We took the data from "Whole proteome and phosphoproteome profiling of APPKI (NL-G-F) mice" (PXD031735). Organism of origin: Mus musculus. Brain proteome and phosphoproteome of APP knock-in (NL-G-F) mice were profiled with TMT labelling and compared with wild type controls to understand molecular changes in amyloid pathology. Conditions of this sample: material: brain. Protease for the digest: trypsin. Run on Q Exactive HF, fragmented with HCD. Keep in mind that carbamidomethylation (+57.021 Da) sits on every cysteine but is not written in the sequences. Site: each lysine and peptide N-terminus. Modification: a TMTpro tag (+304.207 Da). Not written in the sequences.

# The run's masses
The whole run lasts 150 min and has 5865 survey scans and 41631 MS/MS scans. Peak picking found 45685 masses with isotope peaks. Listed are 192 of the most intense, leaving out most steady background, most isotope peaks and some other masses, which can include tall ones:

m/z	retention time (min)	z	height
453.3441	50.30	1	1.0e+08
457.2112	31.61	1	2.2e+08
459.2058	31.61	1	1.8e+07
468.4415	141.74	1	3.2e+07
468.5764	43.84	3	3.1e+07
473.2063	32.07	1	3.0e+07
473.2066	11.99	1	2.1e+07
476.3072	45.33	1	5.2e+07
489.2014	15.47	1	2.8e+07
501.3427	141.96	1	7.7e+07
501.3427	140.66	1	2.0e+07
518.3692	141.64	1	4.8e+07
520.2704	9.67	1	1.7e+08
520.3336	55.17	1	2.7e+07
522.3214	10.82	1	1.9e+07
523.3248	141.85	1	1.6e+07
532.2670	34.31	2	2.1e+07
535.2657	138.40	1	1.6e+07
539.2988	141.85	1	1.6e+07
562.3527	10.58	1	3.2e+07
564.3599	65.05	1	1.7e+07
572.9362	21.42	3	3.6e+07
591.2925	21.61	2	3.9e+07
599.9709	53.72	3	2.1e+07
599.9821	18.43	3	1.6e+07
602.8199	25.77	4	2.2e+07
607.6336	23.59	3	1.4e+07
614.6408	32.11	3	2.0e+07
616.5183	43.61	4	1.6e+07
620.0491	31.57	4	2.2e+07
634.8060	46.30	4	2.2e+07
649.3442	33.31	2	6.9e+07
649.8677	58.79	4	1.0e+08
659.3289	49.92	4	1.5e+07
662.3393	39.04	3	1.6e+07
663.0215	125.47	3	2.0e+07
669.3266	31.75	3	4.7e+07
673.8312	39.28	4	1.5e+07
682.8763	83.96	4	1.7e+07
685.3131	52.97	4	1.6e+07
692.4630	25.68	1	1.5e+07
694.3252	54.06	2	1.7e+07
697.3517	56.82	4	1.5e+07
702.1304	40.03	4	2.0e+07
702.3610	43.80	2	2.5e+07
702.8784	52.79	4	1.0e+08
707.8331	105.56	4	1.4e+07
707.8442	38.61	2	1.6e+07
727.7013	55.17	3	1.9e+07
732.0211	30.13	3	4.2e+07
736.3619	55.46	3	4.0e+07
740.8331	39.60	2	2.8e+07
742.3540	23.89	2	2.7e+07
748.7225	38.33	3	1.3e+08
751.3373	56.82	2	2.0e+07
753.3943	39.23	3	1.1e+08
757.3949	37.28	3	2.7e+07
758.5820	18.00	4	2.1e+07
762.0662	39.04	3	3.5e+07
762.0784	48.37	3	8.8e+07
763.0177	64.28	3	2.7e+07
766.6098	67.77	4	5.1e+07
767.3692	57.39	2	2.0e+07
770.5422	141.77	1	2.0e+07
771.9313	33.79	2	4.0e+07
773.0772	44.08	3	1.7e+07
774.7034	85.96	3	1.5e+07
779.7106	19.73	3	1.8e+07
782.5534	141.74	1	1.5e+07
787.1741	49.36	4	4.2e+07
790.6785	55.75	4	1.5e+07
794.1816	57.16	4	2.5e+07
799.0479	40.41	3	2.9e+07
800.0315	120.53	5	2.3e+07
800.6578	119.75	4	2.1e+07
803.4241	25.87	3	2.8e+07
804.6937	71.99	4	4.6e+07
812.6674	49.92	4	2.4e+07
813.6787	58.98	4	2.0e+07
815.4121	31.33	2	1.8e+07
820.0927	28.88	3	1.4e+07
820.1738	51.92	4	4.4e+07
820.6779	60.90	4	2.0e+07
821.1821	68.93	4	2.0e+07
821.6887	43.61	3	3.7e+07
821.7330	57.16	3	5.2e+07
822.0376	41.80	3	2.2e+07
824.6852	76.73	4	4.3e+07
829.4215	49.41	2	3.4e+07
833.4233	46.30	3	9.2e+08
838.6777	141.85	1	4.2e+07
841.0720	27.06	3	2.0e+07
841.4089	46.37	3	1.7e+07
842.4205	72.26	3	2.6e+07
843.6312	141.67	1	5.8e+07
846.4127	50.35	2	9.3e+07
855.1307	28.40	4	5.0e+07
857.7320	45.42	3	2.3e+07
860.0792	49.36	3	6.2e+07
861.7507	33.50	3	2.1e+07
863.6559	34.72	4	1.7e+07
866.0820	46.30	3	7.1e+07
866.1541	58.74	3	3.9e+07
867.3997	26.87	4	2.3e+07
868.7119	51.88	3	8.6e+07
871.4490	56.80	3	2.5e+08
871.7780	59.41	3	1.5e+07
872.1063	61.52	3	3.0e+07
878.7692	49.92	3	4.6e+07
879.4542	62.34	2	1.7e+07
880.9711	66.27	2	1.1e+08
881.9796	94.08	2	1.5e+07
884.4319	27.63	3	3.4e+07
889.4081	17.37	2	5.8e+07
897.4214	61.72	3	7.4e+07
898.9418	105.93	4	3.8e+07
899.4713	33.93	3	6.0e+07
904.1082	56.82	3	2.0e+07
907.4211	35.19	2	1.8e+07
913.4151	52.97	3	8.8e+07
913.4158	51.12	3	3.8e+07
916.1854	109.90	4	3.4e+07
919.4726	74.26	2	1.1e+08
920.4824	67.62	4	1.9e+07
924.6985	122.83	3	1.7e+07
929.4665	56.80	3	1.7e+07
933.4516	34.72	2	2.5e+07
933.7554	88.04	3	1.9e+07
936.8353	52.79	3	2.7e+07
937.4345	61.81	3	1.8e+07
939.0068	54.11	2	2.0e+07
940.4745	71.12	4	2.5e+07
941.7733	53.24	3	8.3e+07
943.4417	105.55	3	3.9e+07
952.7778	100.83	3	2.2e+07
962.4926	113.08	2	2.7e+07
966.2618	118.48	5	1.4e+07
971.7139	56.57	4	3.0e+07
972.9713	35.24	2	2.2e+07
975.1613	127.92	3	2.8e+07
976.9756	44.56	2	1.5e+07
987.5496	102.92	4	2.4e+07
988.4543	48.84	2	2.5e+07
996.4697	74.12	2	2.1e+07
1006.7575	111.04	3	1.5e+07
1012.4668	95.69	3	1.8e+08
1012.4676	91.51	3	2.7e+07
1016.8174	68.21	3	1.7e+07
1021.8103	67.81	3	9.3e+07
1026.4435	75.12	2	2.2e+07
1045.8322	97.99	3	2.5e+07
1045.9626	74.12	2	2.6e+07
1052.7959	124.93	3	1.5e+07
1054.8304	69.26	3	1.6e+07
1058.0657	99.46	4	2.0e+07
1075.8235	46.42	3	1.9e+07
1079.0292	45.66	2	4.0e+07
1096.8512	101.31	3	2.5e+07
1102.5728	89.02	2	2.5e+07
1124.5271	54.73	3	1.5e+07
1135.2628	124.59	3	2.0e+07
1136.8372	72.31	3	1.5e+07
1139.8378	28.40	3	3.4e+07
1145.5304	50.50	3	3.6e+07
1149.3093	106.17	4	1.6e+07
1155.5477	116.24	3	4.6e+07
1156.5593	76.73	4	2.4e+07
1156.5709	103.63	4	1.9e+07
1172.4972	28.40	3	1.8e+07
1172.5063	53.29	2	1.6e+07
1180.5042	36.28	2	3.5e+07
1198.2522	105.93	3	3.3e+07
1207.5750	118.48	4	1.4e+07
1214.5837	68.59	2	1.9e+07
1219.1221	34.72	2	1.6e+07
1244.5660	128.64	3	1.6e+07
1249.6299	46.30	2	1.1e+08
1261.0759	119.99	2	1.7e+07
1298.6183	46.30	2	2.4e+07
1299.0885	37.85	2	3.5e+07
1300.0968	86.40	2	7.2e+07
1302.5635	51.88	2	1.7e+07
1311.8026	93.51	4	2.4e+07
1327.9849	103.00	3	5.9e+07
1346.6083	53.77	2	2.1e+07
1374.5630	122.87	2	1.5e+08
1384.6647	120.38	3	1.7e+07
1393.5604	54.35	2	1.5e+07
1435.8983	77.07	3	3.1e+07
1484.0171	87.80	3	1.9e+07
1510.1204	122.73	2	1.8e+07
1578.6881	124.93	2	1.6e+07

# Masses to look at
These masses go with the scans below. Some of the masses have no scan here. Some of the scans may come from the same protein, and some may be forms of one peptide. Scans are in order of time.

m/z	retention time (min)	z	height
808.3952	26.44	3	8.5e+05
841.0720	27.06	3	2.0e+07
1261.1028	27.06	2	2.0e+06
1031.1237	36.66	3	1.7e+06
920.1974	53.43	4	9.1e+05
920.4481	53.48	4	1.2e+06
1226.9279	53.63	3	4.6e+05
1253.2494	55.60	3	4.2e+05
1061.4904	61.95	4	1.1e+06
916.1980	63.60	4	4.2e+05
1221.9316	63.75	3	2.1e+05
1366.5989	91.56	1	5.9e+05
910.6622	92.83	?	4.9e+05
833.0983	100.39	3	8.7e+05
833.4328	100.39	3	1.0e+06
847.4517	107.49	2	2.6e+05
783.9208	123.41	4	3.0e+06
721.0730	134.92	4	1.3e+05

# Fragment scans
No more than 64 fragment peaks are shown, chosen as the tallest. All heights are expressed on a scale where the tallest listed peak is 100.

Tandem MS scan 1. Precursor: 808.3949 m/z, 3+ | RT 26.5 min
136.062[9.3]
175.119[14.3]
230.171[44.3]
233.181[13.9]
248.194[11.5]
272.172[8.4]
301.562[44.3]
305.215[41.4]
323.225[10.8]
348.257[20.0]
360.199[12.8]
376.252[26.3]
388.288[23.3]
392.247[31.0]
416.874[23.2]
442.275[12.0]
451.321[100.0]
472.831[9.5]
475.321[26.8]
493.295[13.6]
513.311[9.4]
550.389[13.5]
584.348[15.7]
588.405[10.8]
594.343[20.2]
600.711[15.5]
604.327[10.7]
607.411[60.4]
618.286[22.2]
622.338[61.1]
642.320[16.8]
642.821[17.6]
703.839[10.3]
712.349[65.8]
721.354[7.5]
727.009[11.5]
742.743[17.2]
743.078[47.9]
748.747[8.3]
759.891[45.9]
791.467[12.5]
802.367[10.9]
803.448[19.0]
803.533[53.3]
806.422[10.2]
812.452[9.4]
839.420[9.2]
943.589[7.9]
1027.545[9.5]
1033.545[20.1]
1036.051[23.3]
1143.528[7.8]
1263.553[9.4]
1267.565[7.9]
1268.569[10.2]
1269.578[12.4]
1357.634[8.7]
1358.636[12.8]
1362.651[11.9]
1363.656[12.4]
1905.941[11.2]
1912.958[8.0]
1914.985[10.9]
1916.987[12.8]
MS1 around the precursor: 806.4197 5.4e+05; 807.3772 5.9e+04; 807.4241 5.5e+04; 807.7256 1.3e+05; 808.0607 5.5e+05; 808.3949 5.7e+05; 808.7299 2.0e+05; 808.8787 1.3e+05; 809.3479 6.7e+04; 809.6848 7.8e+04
Potential peptides:
* STEPSHS[+79.9663]RDAS[+79.9663]PVGVK via the M+1 peak 90%
Fragment matches: whole tag 305.215; b1 392.247; y1 451.321; b2 493.295; y2 550.389; a3 594.343; b3-H2O 604.327; y3 607.411; b3 622.338; b9-H3PO4 2+ 642.320; b9-H3PO4 2+ isotope 642.821; y11-H3PO4 2+ 759.891; y5 803.533; b5 806.422; y7-H3PO4 943.589

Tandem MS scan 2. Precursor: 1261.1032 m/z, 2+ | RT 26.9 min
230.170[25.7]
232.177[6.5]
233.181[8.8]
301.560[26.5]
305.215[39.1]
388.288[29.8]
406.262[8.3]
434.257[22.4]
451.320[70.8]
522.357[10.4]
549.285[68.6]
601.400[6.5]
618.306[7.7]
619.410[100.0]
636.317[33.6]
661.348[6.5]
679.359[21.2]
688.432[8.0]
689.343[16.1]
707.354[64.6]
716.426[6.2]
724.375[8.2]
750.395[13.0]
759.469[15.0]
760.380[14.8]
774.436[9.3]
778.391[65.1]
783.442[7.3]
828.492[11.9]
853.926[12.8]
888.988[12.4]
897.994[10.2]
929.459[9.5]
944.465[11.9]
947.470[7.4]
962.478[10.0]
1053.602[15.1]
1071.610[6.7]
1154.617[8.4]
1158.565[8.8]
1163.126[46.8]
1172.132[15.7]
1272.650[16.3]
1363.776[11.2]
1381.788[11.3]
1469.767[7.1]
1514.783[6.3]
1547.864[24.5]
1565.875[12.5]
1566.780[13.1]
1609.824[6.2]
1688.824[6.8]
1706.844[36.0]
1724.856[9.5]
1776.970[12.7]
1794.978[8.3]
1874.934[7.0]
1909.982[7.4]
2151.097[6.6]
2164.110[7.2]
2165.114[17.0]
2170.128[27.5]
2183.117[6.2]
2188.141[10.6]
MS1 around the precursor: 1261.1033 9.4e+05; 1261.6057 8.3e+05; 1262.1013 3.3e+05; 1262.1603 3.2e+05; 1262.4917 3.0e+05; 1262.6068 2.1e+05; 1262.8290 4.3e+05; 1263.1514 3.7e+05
Potential peptides:
* EN[+0.9840]S[+79.9663]AAPSPGRPQS[+79.9663]ASPAK 90%
Fragment matches: whole tag 305.215; a1 406.262; b1 434.257; y1 451.320; y2 522.357; b2 549.285; y3-H2O 601.400; b3-H3PO4 618.306; y3 619.410; y4-H2O 688.432; b4-H3PO4 689.343; y5-H2O 759.469; b5-H3PO4 760.380; y13-H3PO4 2+ 783.442; y8-H3PO4 1071.610; y11-H3PO4 1381.788; y13-H3PO4 1565.875; y16-H3PO4 1874.934

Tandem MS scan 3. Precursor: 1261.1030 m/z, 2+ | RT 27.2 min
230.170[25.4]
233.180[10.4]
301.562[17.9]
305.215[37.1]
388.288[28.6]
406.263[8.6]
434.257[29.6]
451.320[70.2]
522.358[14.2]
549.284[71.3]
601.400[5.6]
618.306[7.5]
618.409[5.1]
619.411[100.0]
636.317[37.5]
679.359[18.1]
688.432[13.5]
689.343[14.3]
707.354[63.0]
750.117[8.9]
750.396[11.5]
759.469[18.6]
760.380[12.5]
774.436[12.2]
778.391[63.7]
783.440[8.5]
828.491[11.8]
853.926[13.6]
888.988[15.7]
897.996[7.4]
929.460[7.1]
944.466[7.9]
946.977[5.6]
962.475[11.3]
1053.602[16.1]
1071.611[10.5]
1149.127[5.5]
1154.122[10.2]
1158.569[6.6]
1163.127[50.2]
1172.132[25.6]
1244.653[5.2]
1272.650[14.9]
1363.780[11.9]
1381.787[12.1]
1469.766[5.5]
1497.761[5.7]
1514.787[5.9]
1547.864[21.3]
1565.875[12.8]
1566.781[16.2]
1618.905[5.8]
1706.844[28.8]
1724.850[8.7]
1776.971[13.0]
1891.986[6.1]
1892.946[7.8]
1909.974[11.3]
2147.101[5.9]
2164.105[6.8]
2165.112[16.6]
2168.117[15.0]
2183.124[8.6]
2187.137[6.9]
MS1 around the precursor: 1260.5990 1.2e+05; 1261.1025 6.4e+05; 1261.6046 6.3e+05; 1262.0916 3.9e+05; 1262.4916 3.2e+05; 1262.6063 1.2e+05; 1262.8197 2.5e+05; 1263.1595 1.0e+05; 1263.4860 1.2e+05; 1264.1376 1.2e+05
Same precursor as scan 2 and at about the same time. The peaks in common include that scan's b1, b2, y1, y2 and y3.
Potential peptides:
* EN[+0.9840]S[+79.9663]AAPSPGRPQS[+79.9663]ASPAK 90%
Fragment matches: whole tag 305.215; a1 406.263; b1 434.257; y1 451.320; y2 522.358; b2 549.284; y3-H2O 601.400; b3-H3PO4 618.306; y3 619.411; y4-H2O 688.432; b4-H3PO4 689.343; y5-H2O 759.469; b5-H3PO4 760.380; y13-H3PO4 2+ 783.440; y8-H3PO4 1071.611; y11-H3PO4 1381.787; y13-H3PO4 1565.875

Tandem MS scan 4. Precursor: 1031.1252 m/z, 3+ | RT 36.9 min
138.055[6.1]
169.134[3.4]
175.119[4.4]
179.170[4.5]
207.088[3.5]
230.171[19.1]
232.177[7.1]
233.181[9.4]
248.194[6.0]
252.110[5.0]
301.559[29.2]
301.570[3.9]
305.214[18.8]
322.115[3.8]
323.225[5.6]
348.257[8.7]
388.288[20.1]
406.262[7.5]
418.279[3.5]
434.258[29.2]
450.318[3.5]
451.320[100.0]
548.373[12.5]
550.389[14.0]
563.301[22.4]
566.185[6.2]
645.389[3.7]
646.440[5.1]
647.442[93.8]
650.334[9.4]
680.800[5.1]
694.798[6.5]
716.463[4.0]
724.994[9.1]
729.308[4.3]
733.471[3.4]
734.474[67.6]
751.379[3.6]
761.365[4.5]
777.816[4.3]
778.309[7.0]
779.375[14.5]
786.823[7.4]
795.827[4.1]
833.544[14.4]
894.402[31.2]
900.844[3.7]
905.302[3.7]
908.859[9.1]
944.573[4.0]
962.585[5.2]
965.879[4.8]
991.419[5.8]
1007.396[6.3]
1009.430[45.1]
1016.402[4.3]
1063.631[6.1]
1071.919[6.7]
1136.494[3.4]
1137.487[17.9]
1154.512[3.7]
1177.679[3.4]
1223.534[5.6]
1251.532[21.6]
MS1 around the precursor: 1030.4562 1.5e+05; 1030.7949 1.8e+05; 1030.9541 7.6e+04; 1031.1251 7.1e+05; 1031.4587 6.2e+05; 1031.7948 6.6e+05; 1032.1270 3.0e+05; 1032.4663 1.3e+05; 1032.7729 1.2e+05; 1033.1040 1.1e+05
Potential peptides:
* EESEDDQNHS[+79.9663]DEDNTEVSPVK 99%
Fragment matches: int(NH) 252.110; whole tag 305.214; a1 406.262; b1 434.258; y1 451.320; y2 550.389; b2 563.301; y3 647.442; b3 650.334; b9 2+ 694.798; y4-H2O 716.463; b10-H3PO4 2+ 729.308; y4 734.474; a4 751.379; b4-H2O 761.365; b4 779.375; b11-H3PO4 2+ 786.823; y5 833.544; b5 894.402; b13-H3PO4 2+ 908.859; y6-H2O 944.573; y6 962.585; b14-H3PO4 2+ 965.879; b6-H2O 991.419; b6 1009.430; b15-H3PO4 2+ 1016.402; y7 1063.631; b7 1137.487; y8 1177.679; a8 1223.534; b8 1251.532

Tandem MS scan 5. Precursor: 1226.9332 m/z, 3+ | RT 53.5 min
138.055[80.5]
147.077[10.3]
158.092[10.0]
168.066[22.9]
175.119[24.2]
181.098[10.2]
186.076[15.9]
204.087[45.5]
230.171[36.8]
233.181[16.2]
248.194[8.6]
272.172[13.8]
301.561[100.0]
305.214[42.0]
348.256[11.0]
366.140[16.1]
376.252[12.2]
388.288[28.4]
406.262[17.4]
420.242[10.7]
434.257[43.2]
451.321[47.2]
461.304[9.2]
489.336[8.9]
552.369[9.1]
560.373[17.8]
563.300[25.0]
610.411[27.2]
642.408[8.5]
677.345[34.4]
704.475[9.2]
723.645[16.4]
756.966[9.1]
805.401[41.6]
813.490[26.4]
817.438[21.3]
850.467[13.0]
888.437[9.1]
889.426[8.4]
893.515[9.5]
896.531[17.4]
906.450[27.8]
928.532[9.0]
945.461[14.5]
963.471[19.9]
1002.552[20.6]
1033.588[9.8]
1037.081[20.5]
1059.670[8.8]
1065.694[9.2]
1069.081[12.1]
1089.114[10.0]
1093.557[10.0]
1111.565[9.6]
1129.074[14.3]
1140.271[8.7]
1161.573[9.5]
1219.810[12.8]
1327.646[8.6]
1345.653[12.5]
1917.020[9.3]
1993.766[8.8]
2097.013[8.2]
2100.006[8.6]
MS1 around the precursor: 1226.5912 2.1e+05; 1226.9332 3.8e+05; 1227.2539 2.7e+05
Potential peptides:
* EENQTGPTTT[+79.9663]PS[+79.9663]DTQDLDM[+15.9949]KKPR via the M+1 peak 80%
* EENQTGPTT[+79.9663]TPS[+79.9663]DTQDLDM[+15.9949]KKPR via the M+1 peak 15%
The site of the modification is ambiguous.
Fragment matches for the first candidate: y1-NH3 158.092; y1 175.119; y2 272.172; whole tag 305.214; a1 406.262; b1 434.257; b2 563.300; y5-CH4SO 2+ 610.411; y5 2+ 642.408; b3 677.345; y3 704.475; b4 805.401; b5-H2O 888.437; b5-NH3 889.426; y10-CH4SO 2+ 896.531; b5 906.450; y10 2+ 928.532; b6-H2O 945.461; b6 963.471; y13-H3PO4 2+ 1069.081; b8 1161.573; y5-CH4SO 1219.810; b10-H3PO4 1345.653

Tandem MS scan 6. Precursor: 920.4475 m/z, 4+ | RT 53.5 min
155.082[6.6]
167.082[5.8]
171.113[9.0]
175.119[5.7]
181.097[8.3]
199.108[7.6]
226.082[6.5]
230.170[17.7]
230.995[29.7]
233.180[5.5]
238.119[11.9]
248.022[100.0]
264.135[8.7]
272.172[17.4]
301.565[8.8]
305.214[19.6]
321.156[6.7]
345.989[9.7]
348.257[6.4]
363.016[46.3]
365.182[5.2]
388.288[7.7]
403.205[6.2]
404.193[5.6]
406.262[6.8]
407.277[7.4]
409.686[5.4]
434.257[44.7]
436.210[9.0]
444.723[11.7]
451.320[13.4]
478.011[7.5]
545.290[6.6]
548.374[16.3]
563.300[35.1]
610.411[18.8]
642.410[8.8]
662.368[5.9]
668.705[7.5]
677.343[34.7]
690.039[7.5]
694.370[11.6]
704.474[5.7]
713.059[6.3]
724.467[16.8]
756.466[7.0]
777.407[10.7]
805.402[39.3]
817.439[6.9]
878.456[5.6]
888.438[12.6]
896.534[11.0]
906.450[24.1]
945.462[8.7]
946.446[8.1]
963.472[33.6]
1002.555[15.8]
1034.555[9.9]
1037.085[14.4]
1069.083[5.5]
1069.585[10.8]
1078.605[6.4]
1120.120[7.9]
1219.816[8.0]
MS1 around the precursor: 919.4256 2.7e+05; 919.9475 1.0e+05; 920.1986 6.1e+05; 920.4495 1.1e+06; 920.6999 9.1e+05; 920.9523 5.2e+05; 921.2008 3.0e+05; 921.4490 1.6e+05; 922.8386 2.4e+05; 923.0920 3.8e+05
Potential peptides:
* EENQTGPTTT[+79.9663]PS[+79.9663]DTQDLDM[+15.9949]KKPR via the M+1 peak 45%
* EENQTGPTTT[+79.9663]PSDT[+79.9663]QDLDM[+15.9949]KKPR via the M+1 peak 20%
* EENQTGPTT[+79.9663]TPS[+79.9663]DTQDLDM[+15.9949]KKPR via the M+1 peak 10%
* EENQTGPT[+79.9663]TTPS[+79.9663]DTQDLDM[+15.9949]KKPR via the M+1 peak 5%
The site of the modification is ambiguous.
Fragment matches for the first candidate: y1 175.119; y2 272.172; whole tag 305.214; a1 406.262; b1 434.257; b2-H2O 545.290; b2 563.300; y5-CH4SO 2+ 610.411; y5 2+ 642.410; b3 677.343; y3 704.474; y7-CH4SO 2+ 724.467; y7 2+ 756.466; a4 777.407; b4 805.402; a5 878.456; b5-H2O 888.438; b5 906.450; b6-H2O 945.462; b6-NH3 946.446; b6 963.472; y13-H3PO4 2+ 1069.083; y13-H3PO4 2+ isotope 1069.585; y5-CH4SO 1219.816

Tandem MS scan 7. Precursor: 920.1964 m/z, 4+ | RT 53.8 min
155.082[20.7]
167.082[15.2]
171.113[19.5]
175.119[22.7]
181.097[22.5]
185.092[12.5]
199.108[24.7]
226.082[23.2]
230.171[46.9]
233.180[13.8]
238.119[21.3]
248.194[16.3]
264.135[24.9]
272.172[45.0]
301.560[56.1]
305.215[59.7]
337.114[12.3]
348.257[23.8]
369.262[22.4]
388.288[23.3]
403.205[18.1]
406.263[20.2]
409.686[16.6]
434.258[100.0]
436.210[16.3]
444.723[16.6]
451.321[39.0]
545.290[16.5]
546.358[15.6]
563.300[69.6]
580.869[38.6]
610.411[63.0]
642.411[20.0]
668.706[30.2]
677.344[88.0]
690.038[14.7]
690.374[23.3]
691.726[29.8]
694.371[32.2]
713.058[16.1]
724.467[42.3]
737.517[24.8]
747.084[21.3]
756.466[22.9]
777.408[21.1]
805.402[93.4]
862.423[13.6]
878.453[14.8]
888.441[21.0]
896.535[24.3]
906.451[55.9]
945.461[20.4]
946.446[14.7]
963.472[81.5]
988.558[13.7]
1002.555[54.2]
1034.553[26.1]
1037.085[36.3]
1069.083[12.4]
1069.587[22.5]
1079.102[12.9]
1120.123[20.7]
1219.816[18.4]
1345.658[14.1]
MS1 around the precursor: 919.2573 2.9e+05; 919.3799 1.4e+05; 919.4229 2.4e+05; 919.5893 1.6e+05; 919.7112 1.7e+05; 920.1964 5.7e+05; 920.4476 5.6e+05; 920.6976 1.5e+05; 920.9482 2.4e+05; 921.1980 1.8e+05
Potential peptides:
* EENQTGPTTT[+79.9663]PS[+79.9663]DTQDLDM[+15.9949]KKPR 40%
* EENQTGPTT[+79.9663]TPS[+79.9663]DTQDLDM[+15.9949]KKPR 15%
* EENQTGPTTT[+79.9663]PSDT[+79.9663]QDLDM[+15.9949]KKPR 15%
* EENQTGPT[+79.9663]TTPS[+79.9663]DTQDLDM[+15.9949]KKPR 10%
The site of the modification is ambiguous.
Fragment matches for the first candidate: y1 175.119; y2 272.172; whole tag 305.215; a1 406.263; b1 434.258; b2-H2O 545.290; b2 563.300; y5-CH4SO 2+ 610.411; y5 2+ 642.411; b3 677.344; y7-CH4SO 2+ 724.467; y7 2+ 756.466; a4 777.408; b4 805.402; a5 878.453; b5-H2O 888.441; b5 906.451; b6-H2O 945.461; b6-NH3 946.446; b6 963.472; y13-H3PO4 2+ 1069.083; y13-H3PO4 2+ isotope 1069.587; y5-CH4SO 1219.816; b10-H3PO4 1345.658

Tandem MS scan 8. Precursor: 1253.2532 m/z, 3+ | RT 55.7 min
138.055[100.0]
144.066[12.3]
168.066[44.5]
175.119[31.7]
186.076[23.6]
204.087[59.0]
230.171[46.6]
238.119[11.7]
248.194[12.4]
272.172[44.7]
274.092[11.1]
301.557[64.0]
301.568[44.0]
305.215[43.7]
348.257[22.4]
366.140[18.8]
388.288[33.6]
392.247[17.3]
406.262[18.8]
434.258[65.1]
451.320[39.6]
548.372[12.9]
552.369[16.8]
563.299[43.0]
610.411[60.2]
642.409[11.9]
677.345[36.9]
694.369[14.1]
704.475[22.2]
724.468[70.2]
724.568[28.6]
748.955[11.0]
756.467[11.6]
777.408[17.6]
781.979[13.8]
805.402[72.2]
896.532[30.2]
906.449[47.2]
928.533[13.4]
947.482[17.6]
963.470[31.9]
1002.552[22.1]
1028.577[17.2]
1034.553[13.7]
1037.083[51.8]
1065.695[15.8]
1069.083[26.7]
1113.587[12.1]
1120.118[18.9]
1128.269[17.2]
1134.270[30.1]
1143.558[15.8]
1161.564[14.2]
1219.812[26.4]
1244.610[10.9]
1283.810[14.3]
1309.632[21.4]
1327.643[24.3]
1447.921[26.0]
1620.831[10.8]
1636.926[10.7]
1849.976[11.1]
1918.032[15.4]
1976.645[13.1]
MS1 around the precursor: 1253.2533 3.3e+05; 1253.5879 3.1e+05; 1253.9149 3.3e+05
Potential peptides:
* EENQTGPTT[+79.9663]T[+79.9663]PS[+79.9663]DTQDLDM[+15.9949]KKPR 60%
* EENQTGPT[+79.9663]TT[+79.9663]PS[+79.9663]DTQDLDM[+15.9949]KKPR 30%
The site of the modification is ambiguous.
Fragment matches for the first candidate: y1 175.119; y2 272.172; whole tag 305.215; a1 406.262; b1 434.258; b2 563.299; y5-CH4SO 2+ 610.411; y5 2+ 642.409; b3 677.345; y3 704.475; y7-CH4SO 2+ 724.468; y7 2+ 756.467; a4 777.408; b4 805.402; y10-CH4SO 2+ 896.532; b5 906.449; y10 2+ 928.533; b6 963.470; y13-H3PO4 2+ 1069.083; b8-H2O 1143.558; b8 1161.564; y5-CH4SO 1219.812; b9-H3PO4 1244.610; y5 1283.810; y7-CH4SO 1447.921

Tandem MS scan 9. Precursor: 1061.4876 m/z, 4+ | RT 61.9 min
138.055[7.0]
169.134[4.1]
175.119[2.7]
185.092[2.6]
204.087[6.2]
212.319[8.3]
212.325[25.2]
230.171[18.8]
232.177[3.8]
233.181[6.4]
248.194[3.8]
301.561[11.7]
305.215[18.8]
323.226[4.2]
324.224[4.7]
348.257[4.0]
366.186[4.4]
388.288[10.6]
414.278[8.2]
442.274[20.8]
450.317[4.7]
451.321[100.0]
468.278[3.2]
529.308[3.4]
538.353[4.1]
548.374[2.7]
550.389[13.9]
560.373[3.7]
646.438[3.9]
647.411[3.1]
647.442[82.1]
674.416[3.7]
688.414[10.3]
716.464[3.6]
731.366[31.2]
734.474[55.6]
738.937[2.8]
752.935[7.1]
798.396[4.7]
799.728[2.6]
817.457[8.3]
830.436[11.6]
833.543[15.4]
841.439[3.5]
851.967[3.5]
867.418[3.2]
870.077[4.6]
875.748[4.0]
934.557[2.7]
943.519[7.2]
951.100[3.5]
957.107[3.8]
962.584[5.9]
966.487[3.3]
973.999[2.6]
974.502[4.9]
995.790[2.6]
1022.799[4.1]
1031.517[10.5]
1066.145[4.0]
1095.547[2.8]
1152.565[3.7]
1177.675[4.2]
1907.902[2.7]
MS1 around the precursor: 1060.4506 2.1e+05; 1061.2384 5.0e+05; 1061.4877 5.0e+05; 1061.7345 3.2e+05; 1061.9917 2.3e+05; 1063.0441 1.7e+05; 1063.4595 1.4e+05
Potential peptides:
* HSSDVLKEES[+79.9663]EDDQNHS[+79.9663]DEDNTEVSPVK via the M+1 peak 95%
Fragment matches: int(SP) 185.092; whole tag 305.215; y3 2+ 324.224; b4 2+ 366.186; a1 414.278; b1 442.274; y1 451.321; b2 529.308; y2 550.389; y3 647.442; b7 2+ 688.414; y4-H2O 716.464; b4 731.366; y4 734.474; b8 2+ 752.935; b9 2+ 817.457; b5 830.436; y5 833.543; b10-H3PO4 2+ 851.967; b6 943.519; y6 962.584; b12-H3PO4 2+ 973.999; b12-H3PO4 2+ isotope 974.502; b13-H3PO4 2+ 1031.517; b14-H3PO4 2+ 1095.547; b15-H3PO4 2+ 1152.565; y8 1177.675

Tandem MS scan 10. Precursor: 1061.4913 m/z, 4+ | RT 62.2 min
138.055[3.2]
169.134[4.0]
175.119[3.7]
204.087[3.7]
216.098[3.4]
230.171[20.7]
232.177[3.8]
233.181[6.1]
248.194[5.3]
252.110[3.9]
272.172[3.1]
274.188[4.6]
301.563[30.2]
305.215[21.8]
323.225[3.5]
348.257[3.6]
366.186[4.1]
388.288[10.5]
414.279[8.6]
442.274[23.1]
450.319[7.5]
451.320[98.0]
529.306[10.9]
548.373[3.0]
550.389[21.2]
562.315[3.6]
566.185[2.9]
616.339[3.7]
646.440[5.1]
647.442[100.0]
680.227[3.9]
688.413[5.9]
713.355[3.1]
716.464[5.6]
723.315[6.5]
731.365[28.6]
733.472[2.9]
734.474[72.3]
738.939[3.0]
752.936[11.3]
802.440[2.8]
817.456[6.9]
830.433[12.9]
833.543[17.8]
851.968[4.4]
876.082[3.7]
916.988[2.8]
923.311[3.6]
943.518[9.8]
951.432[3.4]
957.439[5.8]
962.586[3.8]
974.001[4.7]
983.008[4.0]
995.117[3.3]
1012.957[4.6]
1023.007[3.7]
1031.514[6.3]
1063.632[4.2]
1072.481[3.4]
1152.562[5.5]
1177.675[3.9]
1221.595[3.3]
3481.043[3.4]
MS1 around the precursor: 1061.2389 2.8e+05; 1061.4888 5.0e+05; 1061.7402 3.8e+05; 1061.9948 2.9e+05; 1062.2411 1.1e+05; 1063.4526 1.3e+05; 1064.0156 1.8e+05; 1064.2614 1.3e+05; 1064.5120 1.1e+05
Potential peptides:
* HSSDVLKEES[+79.9663]EDDQNHS[+79.9663]DEDNTEVSPVK via the M+1 peak 95%
Fragment matches: int(NT) 216.098; int(NH) 252.110; whole tag 305.215; b4 2+ 366.186; a1 414.279; b1 442.274; y1 451.320; b2 529.306; y2 550.389; b3 616.339; y3 647.442; b7 2+ 688.413; b4-H2O 713.355; y4-H2O 716.464; b4 731.365; y4 734.474; b8 2+ 752.936; a5 802.440; b9 2+ 817.456; b5 830.433; y5 833.543; b10-H3PO4 2+ 851.968; b6 943.518; y6 962.586; b12-H3PO4 2+ 974.001; b13-H3PO4 2+ 1031.514; y7 1063.632; b15-H3PO4 2+ 1152.562; y8 1177.675

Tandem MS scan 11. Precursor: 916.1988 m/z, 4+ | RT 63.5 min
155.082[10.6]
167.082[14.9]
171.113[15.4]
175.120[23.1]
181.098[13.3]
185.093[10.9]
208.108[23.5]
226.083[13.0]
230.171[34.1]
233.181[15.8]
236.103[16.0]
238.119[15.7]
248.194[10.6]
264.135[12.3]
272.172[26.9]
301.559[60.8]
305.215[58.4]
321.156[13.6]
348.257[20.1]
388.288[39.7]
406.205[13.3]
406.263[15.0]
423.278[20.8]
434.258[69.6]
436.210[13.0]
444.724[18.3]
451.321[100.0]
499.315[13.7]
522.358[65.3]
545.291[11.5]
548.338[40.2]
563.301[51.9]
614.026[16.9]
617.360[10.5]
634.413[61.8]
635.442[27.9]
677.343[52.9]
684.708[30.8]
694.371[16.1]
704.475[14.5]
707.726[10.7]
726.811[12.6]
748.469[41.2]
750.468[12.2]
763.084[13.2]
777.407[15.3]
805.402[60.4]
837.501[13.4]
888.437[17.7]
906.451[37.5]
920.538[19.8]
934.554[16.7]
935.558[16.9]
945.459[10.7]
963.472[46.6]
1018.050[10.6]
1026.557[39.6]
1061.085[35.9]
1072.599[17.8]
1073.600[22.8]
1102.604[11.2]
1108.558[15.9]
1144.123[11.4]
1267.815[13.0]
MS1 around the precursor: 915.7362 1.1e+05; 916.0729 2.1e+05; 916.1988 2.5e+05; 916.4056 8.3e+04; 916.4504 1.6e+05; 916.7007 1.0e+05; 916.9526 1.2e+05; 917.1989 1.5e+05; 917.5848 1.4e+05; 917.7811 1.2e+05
Potential peptides:
* EENQTGPTTT[+79.9663]PS[+79.9663]DTQDLDMKKPR 60%
* EENQTGPT[+79.9663]TTPS[+79.9663]DTQDLDMKKPR 15%
* EENQTGPTT[+79.9663]TPS[+79.9663]DTQDLDMKKPR 10%
The site of the modification is ambiguous.
Fragment matches for the first candidate: int(GP) 155.082; y1 175.120; y2 272.172; whole tag 305.215; a1 406.263; y5 3+ 423.278; b1 434.258; y7 3+ 499.315; b2-H2O 545.291; b2 563.301; y10 3+ 614.026; y5 2+ 634.413; b3 677.343; y3 704.475; y7 2+ 748.469; a4 777.407; b4 805.402; b5-H2O 888.437; b5 906.451; y10 2+ 920.538; b6-H2O 945.459; b6 963.472; y13-H3PO4 2+ 1061.085; y5 1267.815

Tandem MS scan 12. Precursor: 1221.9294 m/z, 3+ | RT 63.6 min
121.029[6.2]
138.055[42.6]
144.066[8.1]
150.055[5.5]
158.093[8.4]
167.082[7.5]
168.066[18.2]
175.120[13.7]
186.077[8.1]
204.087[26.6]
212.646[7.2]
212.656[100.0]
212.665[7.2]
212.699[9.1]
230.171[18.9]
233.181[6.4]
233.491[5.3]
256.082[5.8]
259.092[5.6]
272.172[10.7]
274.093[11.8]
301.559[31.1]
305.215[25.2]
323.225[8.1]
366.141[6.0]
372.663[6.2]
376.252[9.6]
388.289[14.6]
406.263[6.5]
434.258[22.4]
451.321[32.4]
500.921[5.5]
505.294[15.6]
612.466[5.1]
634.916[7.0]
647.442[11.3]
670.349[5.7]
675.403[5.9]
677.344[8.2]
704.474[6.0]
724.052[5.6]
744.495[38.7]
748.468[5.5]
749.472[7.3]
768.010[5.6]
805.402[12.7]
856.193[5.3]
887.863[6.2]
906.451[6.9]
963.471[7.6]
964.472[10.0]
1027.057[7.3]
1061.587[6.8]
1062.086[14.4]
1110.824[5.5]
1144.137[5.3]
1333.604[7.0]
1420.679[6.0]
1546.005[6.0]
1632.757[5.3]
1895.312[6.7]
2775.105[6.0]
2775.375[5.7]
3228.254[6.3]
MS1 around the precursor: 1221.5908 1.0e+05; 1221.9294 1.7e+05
Potential peptides:
* EENQTGPTTT[+79.9663]PS[+79.9663]DTQDLDMKKPR via the M+2 peak 15%
* EENQTGPT[+79.9663]TTPS[+79.9663]DTQDLDMKKPR via the M+2 peak 15%
* EENQTGPT[+79.9663]TT[+79.9663]PSDTQDLDMKKPR via the M+2 peak 15%
* EENQTGPTT[+79.9663]T[+79.9663]PSDTQDLDMKKPR via the M+2 peak 10%
The site of the modification is ambiguous.
Fragment matches for the first candidate: y1-NH3 158.093; y1 175.120; y2 272.172; whole tag 305.215; a1 406.263; b1 434.258; b3 677.344; y3 704.474; y7 2+ 748.468; b4 805.402; b5 906.451; b6 963.471; b6 isotope 964.472; y19-NH3 2+ 1420.679

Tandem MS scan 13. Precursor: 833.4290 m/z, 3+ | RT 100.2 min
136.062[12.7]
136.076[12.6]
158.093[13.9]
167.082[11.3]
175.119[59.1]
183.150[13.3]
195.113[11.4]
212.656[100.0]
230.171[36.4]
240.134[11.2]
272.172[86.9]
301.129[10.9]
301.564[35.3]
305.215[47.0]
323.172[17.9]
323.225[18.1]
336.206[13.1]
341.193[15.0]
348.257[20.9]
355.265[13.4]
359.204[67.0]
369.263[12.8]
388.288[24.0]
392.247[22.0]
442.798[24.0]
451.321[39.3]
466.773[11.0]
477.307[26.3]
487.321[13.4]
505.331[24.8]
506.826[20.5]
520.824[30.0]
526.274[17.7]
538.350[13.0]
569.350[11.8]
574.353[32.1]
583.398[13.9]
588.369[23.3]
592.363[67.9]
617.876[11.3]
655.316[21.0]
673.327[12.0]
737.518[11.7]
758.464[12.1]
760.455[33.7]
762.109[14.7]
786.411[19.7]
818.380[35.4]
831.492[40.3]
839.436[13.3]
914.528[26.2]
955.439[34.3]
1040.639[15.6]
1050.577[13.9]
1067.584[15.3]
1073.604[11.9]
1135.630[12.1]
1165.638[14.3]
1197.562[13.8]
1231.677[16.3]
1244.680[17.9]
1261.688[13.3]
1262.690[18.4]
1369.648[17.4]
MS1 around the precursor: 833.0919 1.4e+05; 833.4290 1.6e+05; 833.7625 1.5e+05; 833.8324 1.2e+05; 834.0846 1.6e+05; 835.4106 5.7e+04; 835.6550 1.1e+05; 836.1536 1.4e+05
Potential peptides:
* KFS[+79.9663]SPPPLAIGTSS[+79.9663]PSR via the M+1 peak 60%
* KFSS[+79.9663]PPPLAIGTSS[+79.9663]PSR via the M+1 peak 20%
* KFS[+79.9663]SPPPLAIGTS[+79.9663]SPSR via the M+1 peak 5%
* KFS[+79.9663]SPPPLAIGT[+79.9663]SSPSR via the M+1 peak 5%
The site of the modification is ambiguous.
Fragment matches for the first candidate: y1-NH3 158.093; y1 175.119; whole tag 305.215; y3-H2O 341.193; y3 359.204; b1 2+ 369.263; b2 2+ 442.798; b3-H3PO4 2+ 477.307; b4-H3PO4 2+ 520.824; b5-H3PO4 2+ 569.350; b6-H3PO4 2+ 617.876; y7-H3PO4 673.327; b1 737.518; b9-H3PO4 2+ 758.464; y8-H3PO4 786.411; b4-H3PO4 1040.639; y11-H3PO4 1067.584; y13-H3PO4 1261.688; y13-H3PO4 isotope 1262.690

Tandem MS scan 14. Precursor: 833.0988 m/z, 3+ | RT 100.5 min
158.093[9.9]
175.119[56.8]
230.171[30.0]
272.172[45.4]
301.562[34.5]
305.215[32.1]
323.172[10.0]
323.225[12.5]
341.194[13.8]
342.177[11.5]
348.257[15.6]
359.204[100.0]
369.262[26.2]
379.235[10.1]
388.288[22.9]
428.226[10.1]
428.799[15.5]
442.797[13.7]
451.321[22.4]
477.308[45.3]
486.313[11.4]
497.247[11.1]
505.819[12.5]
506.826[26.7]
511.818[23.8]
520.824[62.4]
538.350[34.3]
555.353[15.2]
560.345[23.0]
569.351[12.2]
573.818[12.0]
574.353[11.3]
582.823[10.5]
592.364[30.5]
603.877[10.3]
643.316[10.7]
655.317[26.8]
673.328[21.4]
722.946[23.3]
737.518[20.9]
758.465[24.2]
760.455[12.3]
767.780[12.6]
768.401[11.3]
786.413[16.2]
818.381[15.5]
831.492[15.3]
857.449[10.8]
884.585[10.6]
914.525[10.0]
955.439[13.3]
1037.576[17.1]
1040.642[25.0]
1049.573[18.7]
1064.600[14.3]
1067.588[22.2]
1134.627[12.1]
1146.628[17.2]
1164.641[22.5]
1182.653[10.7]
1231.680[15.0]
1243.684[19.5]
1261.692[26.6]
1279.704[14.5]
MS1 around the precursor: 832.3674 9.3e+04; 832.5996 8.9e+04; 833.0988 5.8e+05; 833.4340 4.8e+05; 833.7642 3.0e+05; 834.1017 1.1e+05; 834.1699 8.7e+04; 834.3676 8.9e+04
Potential peptides:
* KFSS[+79.9663]PPPLAIGTSS[+79.9663]PSR 85%
* KFS[+79.9663]SPPPLAIGTSS[+79.9663]PSR 10%
The site of the modification is ambiguous.
Fragment matches for the first candidate: y1-NH3 158.093; y1 175.119; whole tag 305.215; y3-H2O 341.194; y3-NH3 342.177; y3 359.204; b1 2+ 369.262; int(PPLA) 379.235; y4-H3PO4 428.226; b2 2+ 442.797; b3-H2O 2+ 477.308; b3 2+ 486.313; b4-H3PO4 2+ 520.824; b5-H3PO4 2+ 569.351; y12-H3PO4 2+ 582.823; y7-H3PO4 673.328; b8-H3PO4 2+ 722.946; b1 737.518; b9-H3PO4 2+ 758.465; y8-H3PO4 786.413; y9-H3PO4 857.449; b2 884.585; b4-H3PO4 1040.642; y11-H3PO4 1067.588; y12-H3PO4 1164.641; y13-H3PO4 1261.692

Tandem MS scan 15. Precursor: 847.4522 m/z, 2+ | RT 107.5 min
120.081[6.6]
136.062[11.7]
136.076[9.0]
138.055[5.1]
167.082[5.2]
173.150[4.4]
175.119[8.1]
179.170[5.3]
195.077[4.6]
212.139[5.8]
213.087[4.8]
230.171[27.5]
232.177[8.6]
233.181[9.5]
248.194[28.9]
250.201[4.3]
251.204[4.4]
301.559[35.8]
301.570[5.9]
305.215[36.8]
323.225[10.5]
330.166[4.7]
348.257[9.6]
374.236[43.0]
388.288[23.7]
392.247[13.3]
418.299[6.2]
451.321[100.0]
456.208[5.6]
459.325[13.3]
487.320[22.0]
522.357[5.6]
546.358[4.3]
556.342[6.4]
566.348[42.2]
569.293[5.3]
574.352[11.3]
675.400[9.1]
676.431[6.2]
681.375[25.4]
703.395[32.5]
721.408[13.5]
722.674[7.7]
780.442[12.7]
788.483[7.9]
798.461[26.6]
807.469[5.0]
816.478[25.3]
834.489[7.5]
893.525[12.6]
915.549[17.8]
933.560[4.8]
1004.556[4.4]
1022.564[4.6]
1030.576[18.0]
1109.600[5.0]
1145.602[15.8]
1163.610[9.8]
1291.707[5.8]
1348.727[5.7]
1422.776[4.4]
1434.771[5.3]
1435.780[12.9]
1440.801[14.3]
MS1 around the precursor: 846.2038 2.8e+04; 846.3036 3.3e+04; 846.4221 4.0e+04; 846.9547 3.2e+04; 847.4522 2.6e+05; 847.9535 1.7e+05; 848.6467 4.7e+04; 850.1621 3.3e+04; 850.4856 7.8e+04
Potential peptides:
* S[+79.9663]LSELVDDK 85%
* SLS[+79.9663]ELVDDK 10%
The site of the modification is ambiguous.
Fragment matches for the first candidate: whole tag 305.215; int(LSE) 330.166; y1 451.321; b2-H3PO4 487.320; y2 566.348; b3-H3PO4 574.352; y3 681.375; b4-H3PO4 703.395; y4 780.442; prec-H3PO4 2+ 798.461; b5-H3PO4 816.478; y5 893.525; b6-H3PO4 915.549; y6-H2O 1004.556; y6 1022.564; b7-H3PO4 1030.576; y7 1109.600; b8-H3PO4 1145.602

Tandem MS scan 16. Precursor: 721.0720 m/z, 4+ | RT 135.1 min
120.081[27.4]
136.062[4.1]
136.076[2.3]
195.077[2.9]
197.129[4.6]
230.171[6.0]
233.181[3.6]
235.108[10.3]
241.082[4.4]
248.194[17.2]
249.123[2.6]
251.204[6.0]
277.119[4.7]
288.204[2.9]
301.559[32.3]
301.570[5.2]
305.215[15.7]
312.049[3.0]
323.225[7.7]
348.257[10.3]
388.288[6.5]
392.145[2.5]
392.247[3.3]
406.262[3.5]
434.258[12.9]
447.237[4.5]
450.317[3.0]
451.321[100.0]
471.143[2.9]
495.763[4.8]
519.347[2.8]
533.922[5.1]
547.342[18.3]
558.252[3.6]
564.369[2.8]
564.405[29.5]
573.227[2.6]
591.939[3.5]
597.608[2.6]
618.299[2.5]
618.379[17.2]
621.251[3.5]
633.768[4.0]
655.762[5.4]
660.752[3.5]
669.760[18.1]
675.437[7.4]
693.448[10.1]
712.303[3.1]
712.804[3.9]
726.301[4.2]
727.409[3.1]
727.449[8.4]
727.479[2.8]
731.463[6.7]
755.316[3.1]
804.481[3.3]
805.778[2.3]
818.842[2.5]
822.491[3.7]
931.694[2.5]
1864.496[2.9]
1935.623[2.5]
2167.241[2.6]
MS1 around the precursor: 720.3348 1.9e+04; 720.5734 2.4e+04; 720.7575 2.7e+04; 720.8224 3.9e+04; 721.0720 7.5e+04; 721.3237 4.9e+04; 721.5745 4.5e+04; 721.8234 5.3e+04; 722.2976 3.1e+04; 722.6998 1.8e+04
Potential peptides: unidentified

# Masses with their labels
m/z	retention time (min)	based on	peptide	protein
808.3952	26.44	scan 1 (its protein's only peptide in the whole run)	STEPSHS[+79.9663]RDAS[+79.9663]PVGVK via the M+1 peak	Cacng2 (rests on one peptide)
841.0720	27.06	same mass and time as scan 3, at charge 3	EN[+0.9840]S[+79.9663]AAPSPGRPQS[+79.9663]ASPAK	Palm
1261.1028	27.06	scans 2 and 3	EN[+0.9840]S[+79.9663]AAPSPGRPQS[+79.9663]ASPAK	Palm
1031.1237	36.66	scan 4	EESEDDQNHS[+79.9663]DEDNTEVSPVK	Rasgrf1
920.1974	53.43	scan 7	EENQTGPTTT[+79.9663]PS[+79.9663]DTQDLDM[+15.9949]KKPR (site uncertain)	Palm
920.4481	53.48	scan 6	EENQTGPTTT[+79.9663]PS[+79.9663]DTQDLDM[+15.9949]KKPR via the M+1 peak (only a guess)	Palm, if the peptide is right
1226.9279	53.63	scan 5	EENQTGPTTT[+79.9663]PS[+79.9663]DTQDLDM[+15.9949]KKPR via the M+1 peak (site uncertain)	Palm
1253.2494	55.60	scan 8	EENQTGPTT[+79.9663]T[+79.9663]PS[+79.9663]DTQDLDM[+15.9949]KKPR (site uncertain)	Palm
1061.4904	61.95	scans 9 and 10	HSSDVLKEES[+79.9663]EDDQNHS[+79.9663]DEDNTEVSPVK via the M+1 peak	Rasgrf1
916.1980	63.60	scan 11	EENQTGPTTT[+79.9663]PS[+79.9663]DTQDLDMKKPR (site uncertain)	Palm
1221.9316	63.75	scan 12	EENQTGPTTT[+79.9663]PS[+79.9663]DTQDLDMKKPR via the M+2 peak (only a guess)	Palm, if the peptide is right
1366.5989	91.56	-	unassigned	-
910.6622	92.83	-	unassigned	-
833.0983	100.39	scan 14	KFSS[+79.9663]PPPLAIGTSS[+79.9663]PSR (site uncertain)	Rasgrf1
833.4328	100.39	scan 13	KFS[+79.9663]SPPPLAIGTSS[+79.9663]PSR via the M+1 peak (site uncertain)	Rasgrf1
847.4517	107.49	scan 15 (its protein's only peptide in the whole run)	S[+79.9663]LSELVDDK (site uncertain)	Psd2 (rests on one peptide)
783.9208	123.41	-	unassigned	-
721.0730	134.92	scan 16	unassigned	-

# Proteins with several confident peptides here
- Scans 2, 3, 5, 7, 8 and 11: 2 peptides of Paralemmin-1 (Palm, Q9Z0P4). These scans cover residues 110-127 and 354-376 of its 383 residues. Scans 6 and 12 may belong here too.
- Scans 4, 9, 10, 13 and 14: 3 peptides of Ras-specific guanine nucleotide-releasing factor 1 (Rasgrf1, P27671). These scans cover residues 724-740 and 821-848 of its 1262 residues.